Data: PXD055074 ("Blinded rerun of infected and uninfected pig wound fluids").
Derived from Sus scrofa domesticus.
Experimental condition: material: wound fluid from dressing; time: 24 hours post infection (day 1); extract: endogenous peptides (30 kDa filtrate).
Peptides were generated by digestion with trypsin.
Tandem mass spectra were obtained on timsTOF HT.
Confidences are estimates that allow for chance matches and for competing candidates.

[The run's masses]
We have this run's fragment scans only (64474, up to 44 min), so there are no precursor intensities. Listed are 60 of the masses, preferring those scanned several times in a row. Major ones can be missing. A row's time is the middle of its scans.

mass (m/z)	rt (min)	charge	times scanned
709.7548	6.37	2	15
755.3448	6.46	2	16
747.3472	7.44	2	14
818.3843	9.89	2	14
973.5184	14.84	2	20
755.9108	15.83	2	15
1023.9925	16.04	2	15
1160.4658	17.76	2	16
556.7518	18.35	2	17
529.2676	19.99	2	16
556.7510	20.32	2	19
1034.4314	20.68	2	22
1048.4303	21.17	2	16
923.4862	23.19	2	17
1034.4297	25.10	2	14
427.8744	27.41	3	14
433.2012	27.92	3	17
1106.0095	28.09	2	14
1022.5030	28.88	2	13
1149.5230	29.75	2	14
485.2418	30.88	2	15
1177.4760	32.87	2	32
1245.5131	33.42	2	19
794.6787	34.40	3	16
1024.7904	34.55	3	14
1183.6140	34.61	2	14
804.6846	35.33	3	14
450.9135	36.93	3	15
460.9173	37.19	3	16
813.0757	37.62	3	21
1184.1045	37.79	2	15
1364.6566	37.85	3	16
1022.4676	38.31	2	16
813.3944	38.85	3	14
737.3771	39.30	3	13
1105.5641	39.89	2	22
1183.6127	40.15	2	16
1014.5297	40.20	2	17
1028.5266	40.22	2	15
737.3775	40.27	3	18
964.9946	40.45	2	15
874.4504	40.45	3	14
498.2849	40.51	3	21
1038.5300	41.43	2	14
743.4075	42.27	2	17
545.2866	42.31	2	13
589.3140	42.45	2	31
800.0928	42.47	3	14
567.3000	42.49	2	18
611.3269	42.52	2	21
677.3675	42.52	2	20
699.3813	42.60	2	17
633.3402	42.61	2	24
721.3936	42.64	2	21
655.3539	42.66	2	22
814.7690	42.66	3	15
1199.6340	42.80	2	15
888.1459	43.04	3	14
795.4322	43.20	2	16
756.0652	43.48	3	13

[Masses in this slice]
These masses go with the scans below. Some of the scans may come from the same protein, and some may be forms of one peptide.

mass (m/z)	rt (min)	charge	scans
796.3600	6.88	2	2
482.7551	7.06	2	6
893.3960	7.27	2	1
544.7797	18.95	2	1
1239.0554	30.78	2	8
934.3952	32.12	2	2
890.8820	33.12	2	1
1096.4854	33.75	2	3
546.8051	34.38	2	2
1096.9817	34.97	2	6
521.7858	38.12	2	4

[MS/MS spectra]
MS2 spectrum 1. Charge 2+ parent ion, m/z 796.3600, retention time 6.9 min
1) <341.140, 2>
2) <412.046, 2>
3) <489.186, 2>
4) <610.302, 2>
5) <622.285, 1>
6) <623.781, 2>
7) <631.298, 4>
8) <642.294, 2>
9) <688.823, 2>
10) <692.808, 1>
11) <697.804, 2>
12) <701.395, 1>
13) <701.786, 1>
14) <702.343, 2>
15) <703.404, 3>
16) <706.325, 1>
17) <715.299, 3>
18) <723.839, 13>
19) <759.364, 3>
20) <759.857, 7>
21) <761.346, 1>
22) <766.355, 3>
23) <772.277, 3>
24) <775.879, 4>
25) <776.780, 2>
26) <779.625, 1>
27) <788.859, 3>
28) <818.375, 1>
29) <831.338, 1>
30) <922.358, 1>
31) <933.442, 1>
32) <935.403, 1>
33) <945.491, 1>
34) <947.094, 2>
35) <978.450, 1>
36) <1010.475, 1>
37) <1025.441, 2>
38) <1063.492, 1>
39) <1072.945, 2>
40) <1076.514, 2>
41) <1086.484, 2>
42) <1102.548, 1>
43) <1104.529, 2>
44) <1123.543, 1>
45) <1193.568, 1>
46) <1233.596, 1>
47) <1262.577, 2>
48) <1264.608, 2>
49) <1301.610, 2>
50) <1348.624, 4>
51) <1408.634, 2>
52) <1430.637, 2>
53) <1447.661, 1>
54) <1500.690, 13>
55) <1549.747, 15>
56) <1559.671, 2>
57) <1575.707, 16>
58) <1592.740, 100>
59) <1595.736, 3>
Annotated peaks:
y9 935.403
y10 +K 1063.492
y12 +AQ 1262.577
Call: AEEAQKTESVANEGE
Confidence: 60%
Other contenders: another sequence or form, probability 40%
From: High mobility group nucleosome-binding domain-containing protein 3 (A0A4X1V0W4), if the peptide is right

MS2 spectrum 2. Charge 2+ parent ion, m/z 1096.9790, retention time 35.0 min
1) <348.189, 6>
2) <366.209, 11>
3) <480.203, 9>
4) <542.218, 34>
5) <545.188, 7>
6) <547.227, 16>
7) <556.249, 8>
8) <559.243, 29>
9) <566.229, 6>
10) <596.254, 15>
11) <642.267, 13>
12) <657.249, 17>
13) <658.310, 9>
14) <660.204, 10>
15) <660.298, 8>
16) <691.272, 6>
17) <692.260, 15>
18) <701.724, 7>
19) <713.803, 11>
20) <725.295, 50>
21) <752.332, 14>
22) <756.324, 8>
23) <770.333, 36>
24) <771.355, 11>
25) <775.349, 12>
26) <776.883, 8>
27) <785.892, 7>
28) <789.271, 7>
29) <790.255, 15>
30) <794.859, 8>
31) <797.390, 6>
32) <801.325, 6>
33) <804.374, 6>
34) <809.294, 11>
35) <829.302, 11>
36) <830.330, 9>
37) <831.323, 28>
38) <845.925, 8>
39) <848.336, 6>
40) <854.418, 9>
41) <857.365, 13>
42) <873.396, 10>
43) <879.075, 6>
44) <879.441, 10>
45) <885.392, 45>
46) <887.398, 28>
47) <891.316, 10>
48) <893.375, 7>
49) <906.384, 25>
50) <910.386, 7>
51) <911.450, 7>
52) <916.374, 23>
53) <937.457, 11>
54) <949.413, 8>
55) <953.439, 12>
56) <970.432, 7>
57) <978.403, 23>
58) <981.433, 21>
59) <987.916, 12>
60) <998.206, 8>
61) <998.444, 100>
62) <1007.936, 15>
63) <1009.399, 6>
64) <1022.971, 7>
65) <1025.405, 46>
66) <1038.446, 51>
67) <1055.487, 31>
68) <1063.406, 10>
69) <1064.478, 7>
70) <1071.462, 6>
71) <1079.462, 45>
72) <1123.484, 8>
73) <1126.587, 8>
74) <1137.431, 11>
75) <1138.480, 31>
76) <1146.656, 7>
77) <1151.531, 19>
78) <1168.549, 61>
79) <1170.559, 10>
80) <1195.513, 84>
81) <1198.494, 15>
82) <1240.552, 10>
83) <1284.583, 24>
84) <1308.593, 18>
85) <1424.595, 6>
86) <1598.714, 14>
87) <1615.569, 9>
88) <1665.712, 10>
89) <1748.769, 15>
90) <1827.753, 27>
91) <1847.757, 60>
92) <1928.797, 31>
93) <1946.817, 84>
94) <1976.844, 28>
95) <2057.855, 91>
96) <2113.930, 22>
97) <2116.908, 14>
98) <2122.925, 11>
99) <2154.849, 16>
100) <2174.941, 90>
Annotated peaks:
y3 +FTV 366.209
y5 +DD 596.254
y6 +E 725.295
y8 +GQ 910.386
y9 +D 1025.405
y10 +L 1138.480
y11 +G 1195.513
y12 +L 1308.593
y15 +NQD 1665.712
b6 642.267
b7 +Q 770.333
b9 +DL 998.444
b11 +GL 1168.549
b17 1827.753
y3-H2O 348.189
y18-H2O 1946.817
b7-H2O 752.332
b9-NH3 981.433
b10-NH3 1038.446
b11-NH3 1151.531
b19-H2O 2057.855
int. PSDNQ 542.218
int. PSDNQD 657.249
Call: N[Deamidated]LPSDNQDLGLDGQEDDFTV
Confidence: 60%
Other contenders: NLPSDN[Deamidated]QDLGLDGQEDDFTV, probability 30%
Same sequence; the site is what is uncertain.
From: Serglycin (SRGN, A0A0B8RT48)

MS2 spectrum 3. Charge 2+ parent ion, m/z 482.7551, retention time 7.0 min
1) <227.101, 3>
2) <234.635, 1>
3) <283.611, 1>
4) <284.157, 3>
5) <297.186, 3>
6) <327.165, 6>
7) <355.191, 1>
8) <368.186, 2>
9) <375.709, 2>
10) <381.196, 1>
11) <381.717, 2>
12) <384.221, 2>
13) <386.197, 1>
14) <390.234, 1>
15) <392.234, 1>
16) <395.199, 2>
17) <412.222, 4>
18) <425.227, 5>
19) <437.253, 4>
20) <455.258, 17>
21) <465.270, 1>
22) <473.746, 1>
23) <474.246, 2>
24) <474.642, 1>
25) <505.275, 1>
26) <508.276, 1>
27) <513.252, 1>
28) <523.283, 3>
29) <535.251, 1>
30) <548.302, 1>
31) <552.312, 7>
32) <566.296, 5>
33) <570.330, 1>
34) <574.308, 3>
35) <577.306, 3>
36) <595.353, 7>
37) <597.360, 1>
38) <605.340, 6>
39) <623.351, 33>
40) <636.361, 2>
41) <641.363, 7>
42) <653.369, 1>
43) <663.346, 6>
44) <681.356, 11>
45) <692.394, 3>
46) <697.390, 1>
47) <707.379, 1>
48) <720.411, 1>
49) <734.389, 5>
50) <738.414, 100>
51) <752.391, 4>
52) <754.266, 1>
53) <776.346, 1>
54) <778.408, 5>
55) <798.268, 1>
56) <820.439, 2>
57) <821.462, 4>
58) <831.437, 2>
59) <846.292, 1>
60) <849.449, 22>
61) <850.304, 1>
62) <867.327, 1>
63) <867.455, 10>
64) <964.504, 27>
Annotated peaks:
y3 +PAP 284.157
y4 +A 355.191
y6 +KS 570.330
y7 +A 641.363
y8 +P 738.414
y9 +E 867.455
b2 +PE 227.101
b4 +PA 395.199
b5 +K 523.283
b7 +SA 681.356
b8 +P 778.408
b9 +A 849.449
b9 2+ 425.227
y6-H2O 552.312
y7-H2O 623.351
y8-H2O 720.411
b5-H2O 505.275
b7-H2O 663.346
b8-NH3 2+ 381.196
b9-H2O 831.437
precursor-H2O 2+ 473.746
precursor-NH3 2+ 474.246
precursor 964.504
int. SAPA 327.165
int. PAKS 384.221
int. PAKSA 455.258
Call: PEPAKSAPAP
Confidence: 99%
From: Histone H2B (A0A8D1ATT0)

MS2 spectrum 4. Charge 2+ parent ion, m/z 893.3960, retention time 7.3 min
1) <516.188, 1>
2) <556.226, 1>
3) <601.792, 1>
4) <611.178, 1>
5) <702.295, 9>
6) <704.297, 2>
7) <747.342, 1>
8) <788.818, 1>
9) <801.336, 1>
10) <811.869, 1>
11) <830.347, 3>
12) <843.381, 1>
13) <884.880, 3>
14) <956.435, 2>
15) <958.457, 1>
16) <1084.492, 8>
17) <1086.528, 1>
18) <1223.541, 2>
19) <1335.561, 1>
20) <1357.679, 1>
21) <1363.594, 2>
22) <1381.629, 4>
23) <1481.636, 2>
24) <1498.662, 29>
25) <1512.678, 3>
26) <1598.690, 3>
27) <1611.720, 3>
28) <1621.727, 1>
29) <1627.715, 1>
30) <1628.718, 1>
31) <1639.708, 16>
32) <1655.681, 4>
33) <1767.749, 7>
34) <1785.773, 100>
Annotated peaks:
y6 702.295
y7 +Q 830.347
y8 +K 958.457
y13 1498.662
y14 +E 1627.715
b9 956.435
b10 +Q 1084.492
b13 +PAE 1381.629
b15 +EE 1639.708
y4-H2O 516.188
y13-NH3 1481.636
b13-H2O 1363.594
b15-H2O 1621.727
a15 1611.720
precursor-NH3 2+ 884.880
precursor 1785.773
int. PAEEE 556.226
y14 isotope 1628.718
Call: GTEPQDEAKQPAEEEQ
Confidence: 90%
From: Ran-specific GTPase-activating protein (A0A8D1A261)

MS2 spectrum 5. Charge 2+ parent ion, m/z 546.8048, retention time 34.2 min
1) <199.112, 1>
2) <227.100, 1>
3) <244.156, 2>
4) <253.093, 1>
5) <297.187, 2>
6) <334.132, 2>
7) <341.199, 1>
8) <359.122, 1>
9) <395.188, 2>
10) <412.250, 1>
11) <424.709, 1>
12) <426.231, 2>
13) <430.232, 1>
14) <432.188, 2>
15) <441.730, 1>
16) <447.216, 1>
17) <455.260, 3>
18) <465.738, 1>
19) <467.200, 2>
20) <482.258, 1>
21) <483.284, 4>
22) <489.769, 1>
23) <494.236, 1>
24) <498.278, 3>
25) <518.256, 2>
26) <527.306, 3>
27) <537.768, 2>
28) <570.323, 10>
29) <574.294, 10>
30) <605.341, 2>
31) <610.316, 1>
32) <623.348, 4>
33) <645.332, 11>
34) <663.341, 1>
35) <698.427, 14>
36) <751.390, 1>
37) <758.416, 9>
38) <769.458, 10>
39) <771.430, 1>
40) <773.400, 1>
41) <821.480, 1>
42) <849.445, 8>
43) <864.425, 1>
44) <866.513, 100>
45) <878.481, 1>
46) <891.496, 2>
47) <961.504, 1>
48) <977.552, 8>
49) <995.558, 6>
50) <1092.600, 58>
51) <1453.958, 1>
Relative to scan 3, this peptide measures about 128.10 Da heavier. Recurring here: that scan's b2 and b9. Shifted by that mass: that scan's y3 to 412.250 (y4 here), y4 to 483.284 (y5 here), y6 to 698.427 (y7 here), y7 to 769.458 (y8 here), y8 to 866.513 (y9 here).
Annotated peaks:
y4 412.250
y5 +A 483.284
y6 +S 570.323
y7 +K 698.427
y8 +A 769.458
y9 +P 866.513
y10 +E 995.558
y10 2+ 498.278
b2 +PE 227.100
b4 +PA 395.188
b6 +KS 610.316
b9 +APA 849.445
y7-NH3 2+ 341.199
y10-H2O 977.552
y10-NH3 2+ 489.769
b7-H2O 663.341
precursor 1092.600
int. EPAK 426.231
int. PAKSA 455.260
Call: PEPAKSAPAPK
Confidence: 99%
From: Histone H2B (A0A8D1ATT0)

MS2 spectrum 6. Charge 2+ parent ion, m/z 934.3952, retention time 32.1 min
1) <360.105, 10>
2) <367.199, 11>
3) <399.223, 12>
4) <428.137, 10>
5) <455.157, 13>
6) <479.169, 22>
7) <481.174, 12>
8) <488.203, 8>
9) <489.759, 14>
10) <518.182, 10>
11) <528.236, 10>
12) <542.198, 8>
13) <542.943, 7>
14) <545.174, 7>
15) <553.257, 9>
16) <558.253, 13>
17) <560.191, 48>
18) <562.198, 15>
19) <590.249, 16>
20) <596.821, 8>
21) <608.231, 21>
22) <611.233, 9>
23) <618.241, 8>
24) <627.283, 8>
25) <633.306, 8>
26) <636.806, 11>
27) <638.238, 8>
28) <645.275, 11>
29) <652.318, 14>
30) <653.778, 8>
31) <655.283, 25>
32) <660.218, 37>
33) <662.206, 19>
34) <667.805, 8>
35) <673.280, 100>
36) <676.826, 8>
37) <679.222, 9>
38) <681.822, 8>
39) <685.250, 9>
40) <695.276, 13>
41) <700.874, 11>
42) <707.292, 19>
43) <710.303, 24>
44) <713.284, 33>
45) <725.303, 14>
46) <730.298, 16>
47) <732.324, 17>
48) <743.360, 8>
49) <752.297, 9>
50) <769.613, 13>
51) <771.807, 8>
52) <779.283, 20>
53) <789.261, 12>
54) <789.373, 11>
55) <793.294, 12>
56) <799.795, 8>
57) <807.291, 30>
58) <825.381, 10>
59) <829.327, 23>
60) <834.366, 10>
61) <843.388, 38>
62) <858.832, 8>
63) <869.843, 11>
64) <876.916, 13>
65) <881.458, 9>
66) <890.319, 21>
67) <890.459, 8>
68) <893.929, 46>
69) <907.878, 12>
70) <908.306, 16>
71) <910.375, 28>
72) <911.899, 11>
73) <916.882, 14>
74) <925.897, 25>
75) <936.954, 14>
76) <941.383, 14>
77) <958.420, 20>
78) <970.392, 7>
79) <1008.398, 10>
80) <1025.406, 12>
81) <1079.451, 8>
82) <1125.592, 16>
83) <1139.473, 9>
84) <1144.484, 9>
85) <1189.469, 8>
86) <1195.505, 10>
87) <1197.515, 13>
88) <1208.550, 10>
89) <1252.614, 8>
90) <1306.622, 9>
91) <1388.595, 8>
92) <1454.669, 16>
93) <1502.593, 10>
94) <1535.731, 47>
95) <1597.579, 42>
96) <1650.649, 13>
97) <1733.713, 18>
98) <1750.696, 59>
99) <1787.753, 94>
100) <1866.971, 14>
Annotated peaks:
y6 725.303
y8 +GQ 910.375
y9 +D 1025.406
y11 +GL 1195.505
b5 560.191
b6 +L 673.280
b7 +G 730.298
b8 +L 843.388
b9 +D 958.420
b14 1502.593
b16 +FT 1750.696
y6-H2O 707.292
y9-NH3 1008.398
b4-NH3 428.137
b7-NH3 713.284
b8-H2O 825.381
b9-NH3 941.383
precursor-NH3 2+ 925.897
int. EDD 360.105
int. DLGL 399.223
Call: SDNQDLGLDGQEDDFTV
Confidence: 99%
From: Serglycin (SRGN, A0A0B8RT48)

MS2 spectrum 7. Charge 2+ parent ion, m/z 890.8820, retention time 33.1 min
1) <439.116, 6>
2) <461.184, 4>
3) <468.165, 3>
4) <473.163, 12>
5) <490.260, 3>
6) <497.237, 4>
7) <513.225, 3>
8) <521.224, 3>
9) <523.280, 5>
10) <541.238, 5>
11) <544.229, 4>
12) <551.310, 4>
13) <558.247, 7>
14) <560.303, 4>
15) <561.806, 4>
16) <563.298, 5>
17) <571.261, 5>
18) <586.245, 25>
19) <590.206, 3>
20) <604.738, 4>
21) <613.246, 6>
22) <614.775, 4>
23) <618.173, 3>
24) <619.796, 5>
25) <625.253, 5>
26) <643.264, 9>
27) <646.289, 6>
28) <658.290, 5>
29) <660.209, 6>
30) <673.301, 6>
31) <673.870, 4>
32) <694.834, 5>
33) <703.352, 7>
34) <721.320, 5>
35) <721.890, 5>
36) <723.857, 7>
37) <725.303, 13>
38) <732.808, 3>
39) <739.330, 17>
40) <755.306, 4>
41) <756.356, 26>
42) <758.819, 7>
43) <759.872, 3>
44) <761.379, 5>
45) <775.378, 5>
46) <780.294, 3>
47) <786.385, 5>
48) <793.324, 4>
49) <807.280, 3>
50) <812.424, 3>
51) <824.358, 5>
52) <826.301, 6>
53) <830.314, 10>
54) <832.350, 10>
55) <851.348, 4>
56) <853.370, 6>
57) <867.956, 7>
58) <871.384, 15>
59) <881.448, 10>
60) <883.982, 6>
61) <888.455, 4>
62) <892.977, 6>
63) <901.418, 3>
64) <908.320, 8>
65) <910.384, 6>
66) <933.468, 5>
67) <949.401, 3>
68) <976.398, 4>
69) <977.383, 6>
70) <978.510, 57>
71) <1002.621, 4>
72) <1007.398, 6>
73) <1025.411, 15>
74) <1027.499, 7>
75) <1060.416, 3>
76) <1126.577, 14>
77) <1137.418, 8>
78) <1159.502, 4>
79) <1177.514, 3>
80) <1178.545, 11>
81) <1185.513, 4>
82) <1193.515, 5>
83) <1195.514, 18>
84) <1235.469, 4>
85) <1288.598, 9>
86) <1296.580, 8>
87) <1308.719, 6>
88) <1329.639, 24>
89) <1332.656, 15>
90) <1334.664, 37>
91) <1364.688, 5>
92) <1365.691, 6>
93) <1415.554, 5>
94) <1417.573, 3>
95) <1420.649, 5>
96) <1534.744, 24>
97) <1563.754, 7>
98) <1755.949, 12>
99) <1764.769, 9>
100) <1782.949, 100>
Relative to scan 6, this peptide measures about 87.03 Da lighter. The peaks in common include that scan's y6, y8, y9 and y11. Moved by the same mass: scan 6's b5 to 473.163 (b4 here), b6 to 586.245 (b5 here), b7 to 643.264 (b6 here), b8 to 756.356 (b7 here), b9 to 871.384 (b8 here).
Annotated peaks:
y6 725.303
y7 +Q 853.370
y8 +G 910.384
y9 +D 1025.411
y11 +GL 1195.514
b4 473.163
b5 +L 586.245
b6 +G 643.264
b7 +L 756.356
b8 +D 871.384
b11 +GQE 1185.513
b13 +DD 1415.554
y9-H2O 1007.398
y11-H2O 1177.514
b6-H2O 625.253
b7-NH3 739.330
Call: DNQDLGLDGQEDDFTV
Confidence: 99%
From: Serglycin (SRGN, A0A0B8RT48)

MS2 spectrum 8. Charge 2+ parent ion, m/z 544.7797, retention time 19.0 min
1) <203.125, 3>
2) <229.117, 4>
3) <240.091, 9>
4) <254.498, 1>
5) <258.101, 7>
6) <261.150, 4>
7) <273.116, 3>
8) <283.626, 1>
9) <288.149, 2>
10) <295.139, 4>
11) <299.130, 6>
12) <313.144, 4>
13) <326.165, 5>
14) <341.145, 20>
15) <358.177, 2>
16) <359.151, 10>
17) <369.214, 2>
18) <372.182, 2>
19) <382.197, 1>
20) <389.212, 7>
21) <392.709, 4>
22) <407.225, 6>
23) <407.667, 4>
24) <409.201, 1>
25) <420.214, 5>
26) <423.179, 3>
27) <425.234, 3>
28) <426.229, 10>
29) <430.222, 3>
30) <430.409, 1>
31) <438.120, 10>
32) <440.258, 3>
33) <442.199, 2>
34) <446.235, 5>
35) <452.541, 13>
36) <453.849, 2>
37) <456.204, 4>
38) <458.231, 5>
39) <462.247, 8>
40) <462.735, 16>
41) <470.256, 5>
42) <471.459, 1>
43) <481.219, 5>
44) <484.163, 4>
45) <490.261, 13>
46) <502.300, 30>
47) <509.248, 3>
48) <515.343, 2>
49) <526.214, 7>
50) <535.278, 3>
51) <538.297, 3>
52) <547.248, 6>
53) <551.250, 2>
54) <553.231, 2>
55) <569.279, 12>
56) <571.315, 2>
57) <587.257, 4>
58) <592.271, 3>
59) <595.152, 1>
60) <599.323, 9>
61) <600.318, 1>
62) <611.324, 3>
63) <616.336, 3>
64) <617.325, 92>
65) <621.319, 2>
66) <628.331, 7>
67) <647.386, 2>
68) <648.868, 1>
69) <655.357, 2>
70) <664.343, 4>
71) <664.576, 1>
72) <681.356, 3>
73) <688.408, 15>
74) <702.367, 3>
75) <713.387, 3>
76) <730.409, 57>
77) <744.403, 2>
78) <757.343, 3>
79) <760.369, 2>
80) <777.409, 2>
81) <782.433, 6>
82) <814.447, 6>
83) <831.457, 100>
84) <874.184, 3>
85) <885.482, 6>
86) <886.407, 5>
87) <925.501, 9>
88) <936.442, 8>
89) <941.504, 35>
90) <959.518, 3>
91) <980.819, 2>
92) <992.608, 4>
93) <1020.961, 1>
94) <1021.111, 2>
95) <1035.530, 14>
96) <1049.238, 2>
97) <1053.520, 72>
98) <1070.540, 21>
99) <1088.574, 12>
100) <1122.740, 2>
Annotated peaks:
y4 389.212
y5 +L 502.300
y6 +D 617.325
y7 +L 730.409
y8 +T 831.457
y9 +Q 959.518
b3 +[Acetyl]-SQT 359.151
b5 +LD 587.257
y4-NH3 372.182
y6-H2O 599.323
y7-NH3 713.387
y8-H2O 2+ 407.225
y9-H2O 941.504
b3-H2O 341.145
int. LD 229.117
Call: [Acetyl]-SQTLDLQGGK
Confidence: 99%
From: Allograft inflammatory factor 1 (AIF1, A0ABB5UPN9)

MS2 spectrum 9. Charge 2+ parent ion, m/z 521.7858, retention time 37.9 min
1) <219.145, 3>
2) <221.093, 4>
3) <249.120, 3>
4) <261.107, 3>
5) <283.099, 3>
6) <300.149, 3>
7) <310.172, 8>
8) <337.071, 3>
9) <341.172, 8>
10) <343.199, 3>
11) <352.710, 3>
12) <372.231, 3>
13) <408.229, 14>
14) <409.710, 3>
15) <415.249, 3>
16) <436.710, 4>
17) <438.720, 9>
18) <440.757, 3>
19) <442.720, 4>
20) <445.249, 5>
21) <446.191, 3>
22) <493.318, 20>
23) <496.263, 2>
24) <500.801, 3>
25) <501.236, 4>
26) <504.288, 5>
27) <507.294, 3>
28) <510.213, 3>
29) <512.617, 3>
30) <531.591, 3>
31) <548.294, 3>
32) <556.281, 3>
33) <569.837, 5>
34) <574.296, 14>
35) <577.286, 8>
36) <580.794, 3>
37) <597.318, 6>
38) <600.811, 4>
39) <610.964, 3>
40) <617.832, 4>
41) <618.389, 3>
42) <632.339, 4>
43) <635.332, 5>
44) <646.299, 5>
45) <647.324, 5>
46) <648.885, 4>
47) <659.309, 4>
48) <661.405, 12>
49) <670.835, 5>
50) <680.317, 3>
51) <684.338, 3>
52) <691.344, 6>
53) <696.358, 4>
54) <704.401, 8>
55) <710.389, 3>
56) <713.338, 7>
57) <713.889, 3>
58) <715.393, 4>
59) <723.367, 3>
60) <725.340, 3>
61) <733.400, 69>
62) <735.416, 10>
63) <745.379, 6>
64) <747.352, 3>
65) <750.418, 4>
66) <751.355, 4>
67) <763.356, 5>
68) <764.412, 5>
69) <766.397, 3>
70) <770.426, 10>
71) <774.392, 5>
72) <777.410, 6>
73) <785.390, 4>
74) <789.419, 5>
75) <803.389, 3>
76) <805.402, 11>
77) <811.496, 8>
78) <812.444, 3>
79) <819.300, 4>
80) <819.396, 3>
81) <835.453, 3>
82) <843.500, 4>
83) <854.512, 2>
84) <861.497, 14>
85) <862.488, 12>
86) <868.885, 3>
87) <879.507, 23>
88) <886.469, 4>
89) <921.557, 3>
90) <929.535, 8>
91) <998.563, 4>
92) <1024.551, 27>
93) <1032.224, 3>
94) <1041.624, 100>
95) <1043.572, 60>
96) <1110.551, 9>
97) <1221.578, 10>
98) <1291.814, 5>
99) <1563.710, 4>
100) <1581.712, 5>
Annotated peaks:
y2 +KY 310.172
y5 +LPD 635.332
y7 +PG 789.419
y8 +P 886.469
b4 408.229
b7 +LPD 733.400
b8 +K 861.497
b5-NH3 504.288
b7-H2O 715.393
b8-H2O 843.500
Call: RPPGLPDKY
Confidence: 95%
From: Serum amyloid A-2 protein (SAA2, P0DSO0)

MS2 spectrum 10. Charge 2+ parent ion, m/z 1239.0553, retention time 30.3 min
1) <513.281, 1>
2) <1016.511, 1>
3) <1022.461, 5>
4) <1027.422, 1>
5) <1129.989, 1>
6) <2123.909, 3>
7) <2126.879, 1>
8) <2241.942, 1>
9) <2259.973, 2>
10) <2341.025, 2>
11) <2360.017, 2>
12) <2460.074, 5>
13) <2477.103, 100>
Annotated peaks:
b4 513.281
b20 2+ 1129.989
b21 +T 2360.017
b20-NH3 2241.942
precursor 2477.103
Call: ERNLPSDNQDLGLDGQEDDFTV
Confidence: 60%
Other contenders: another sequence or form, probability 40%
From: Serglycin (SRGN, A0A0B8RT48), if the peptide is right

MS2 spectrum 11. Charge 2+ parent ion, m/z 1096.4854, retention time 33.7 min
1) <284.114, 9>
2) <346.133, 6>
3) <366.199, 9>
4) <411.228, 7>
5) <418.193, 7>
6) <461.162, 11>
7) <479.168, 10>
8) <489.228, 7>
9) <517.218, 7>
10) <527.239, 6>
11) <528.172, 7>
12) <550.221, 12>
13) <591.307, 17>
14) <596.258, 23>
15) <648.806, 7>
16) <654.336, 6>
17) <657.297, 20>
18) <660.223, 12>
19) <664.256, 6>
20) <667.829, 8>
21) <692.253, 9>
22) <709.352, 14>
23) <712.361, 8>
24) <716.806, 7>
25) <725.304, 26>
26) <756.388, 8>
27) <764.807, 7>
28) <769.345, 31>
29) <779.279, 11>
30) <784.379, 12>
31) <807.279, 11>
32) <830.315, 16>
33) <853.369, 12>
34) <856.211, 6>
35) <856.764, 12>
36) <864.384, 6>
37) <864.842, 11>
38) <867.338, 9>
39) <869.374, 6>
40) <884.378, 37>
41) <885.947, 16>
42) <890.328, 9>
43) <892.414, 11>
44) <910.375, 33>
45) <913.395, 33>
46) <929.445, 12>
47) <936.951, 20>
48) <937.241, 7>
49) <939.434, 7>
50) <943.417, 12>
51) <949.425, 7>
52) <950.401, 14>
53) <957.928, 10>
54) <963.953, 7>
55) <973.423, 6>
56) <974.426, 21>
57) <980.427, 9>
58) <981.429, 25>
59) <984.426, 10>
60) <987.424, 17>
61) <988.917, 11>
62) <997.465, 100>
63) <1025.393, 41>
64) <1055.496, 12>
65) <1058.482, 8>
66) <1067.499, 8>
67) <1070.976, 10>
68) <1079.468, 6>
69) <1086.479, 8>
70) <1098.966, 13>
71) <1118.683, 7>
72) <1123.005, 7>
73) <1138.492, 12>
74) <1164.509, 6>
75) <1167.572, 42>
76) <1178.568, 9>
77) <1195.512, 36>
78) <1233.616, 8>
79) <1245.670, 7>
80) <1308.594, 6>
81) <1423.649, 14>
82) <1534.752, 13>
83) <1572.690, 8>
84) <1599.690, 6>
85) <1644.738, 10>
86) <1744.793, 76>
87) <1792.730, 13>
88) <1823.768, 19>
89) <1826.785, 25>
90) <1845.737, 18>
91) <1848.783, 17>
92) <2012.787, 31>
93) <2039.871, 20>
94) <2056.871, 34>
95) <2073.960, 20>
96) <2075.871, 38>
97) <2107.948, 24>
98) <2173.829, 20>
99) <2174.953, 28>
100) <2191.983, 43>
Against scan 6, the neutral mass is about 324.18 Da heavier. Recurring here: scan 6's y6, y8, y9 and y11. Moved by the same mass: that scan's b5 to 884.378 (b8 here), b6 to 997.465 (b9 here), b8 to 1167.572 (b11 here), b14 to 1826.785 (b17 here).
Annotated peaks:
y3 +FTV 366.199
y5 +DD 596.258
y6 +E 725.304
y7 +Q 853.369
y8 +G 910.375
y9 +D 1025.393
y10 +L 1138.492
y11 +G 1195.512
y12 +L 1308.594
y13 +D 1423.649
b5 527.239
b7 +NQ 769.345
b8 +D 884.378
b9 +L 997.465
b11 +GL 1167.572
b17 1826.785
b8-NH3 867.338
b9-NH3 980.427
b19-H2O 2056.871
Call: NLPSDNQDLGLDGQEDDFTV
Confidence: 99%
From: Serglycin (SRGN, A0A0B8RT48)

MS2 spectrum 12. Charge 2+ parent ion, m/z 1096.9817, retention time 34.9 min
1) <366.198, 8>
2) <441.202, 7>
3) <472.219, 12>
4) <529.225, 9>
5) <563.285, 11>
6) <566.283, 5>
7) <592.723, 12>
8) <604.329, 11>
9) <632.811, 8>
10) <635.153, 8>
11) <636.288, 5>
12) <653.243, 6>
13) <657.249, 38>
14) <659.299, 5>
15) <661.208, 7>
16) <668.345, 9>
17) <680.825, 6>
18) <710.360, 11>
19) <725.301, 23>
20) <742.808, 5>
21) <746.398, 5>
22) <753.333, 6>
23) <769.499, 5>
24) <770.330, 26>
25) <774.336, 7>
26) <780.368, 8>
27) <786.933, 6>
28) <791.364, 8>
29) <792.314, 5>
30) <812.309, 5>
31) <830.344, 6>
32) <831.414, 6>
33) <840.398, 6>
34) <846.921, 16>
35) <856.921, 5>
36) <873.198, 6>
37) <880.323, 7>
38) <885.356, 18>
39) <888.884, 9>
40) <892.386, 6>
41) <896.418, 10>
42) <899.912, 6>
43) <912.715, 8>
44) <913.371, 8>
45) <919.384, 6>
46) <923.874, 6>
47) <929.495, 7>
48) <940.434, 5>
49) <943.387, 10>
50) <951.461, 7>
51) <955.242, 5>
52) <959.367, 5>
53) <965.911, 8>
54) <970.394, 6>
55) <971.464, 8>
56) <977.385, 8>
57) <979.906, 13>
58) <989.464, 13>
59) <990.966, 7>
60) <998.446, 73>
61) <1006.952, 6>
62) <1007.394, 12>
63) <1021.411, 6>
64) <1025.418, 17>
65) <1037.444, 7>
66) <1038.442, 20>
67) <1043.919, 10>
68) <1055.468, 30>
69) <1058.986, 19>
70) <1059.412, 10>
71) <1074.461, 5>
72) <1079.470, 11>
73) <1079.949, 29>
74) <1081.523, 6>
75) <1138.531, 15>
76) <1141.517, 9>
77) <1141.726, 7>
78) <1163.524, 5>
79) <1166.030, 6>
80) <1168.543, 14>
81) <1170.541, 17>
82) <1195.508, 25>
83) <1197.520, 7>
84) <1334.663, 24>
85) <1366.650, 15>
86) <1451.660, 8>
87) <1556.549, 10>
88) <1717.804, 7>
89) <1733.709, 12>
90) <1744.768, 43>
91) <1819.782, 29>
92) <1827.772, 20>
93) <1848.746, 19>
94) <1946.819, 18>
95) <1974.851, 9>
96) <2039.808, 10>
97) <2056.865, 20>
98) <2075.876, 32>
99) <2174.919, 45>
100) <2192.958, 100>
Compared with scan 11, the neutral mass is about 0.99 Da heavier. Shared peaks include scan 11's y3, y6 and y11. Shifted by that mass: scan 11's b7 to 770.330, b8 to 885.356, b9 to 998.446, b11 to 1168.543, b17 to 1827.772.
Annotated peaks:
y3 +FTV 366.198
y6 +EDD 725.301
y9 +DGQ 1025.418
y11 +GL 1195.508
b7 770.330
b8 +D 885.356
b9 +L 998.446
b10 +G 1055.468
b11 +L 1168.543
b17 1827.772
b18 +F 1974.851
b19 +T 2075.876
y8-H2O 892.386
y9-H2O 1007.394
y18-H2O 1946.819
b10-H2O 1037.444
b10-NH3 1038.442
precursor 2192.958
int. PSDNQD 657.249
Call: N[Deamidated]LPSDNQDLGLDGQEDDFTV
Confidence: 65%
Other contenders: NLPSDN[Deamidated]QDLGLDGQEDDFTV, probability 15%; NLPSDNQ[Deamidated]DLGLDGQEDDFTV, probability 5%
Same sequence; the site is what is uncertain.
From: Serglycin (SRGN, A0A0B8RT48)

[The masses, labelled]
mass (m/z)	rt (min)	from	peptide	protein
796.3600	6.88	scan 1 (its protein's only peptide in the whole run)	AEEAQKTESVANEGE (uncertain)	High mobility group nucleosome-binding domain-containing protein 3 (A0A4X1V0W4), if the peptide is right (rests on one peptide)
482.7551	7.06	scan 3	PEPAKSAPAP	Histone H2B (A0A8D1ATT0)
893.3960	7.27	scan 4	GTEPQDEAKQPAEEEQ	Ran-specific GTPase-activating protein (A0A8D1A261)
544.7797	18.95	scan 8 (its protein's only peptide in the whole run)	[Acetyl]-SQTLDLQGGK	AIF1 (rests on one peptide)
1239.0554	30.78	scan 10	ERNLPSDNQDLGLDGQEDDFTV (uncertain)	SRGN, if the peptide is right
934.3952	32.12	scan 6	SDNQDLGLDGQEDDFTV	SRGN
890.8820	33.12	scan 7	DNQDLGLDGQEDDFTV	SRGN
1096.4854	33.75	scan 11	NLPSDNQDLGLDGQEDDFTV	SRGN
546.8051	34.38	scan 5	PEPAKSAPAPK	Histone H2B (A0A8D1ATT0)
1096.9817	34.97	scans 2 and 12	N[Deamidated]LPSDNQDLGLDGQEDDFTV (site uncertain)	SRGN
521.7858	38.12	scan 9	RPPGLPDKY	SAA2

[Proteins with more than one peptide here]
- Scans 2, 6, 7, 11 and 12: 3 peptides of Serglycin (SRGN, A0A0B8RT48). These scans cover residues 132-151 of its 151 residues. Scan 10 may belong here too.
- Scans 3 and 5: 2 peptides of Histone H2B (A0A8D1ATT0). These scans cover residues 2-12 of its 204 residues.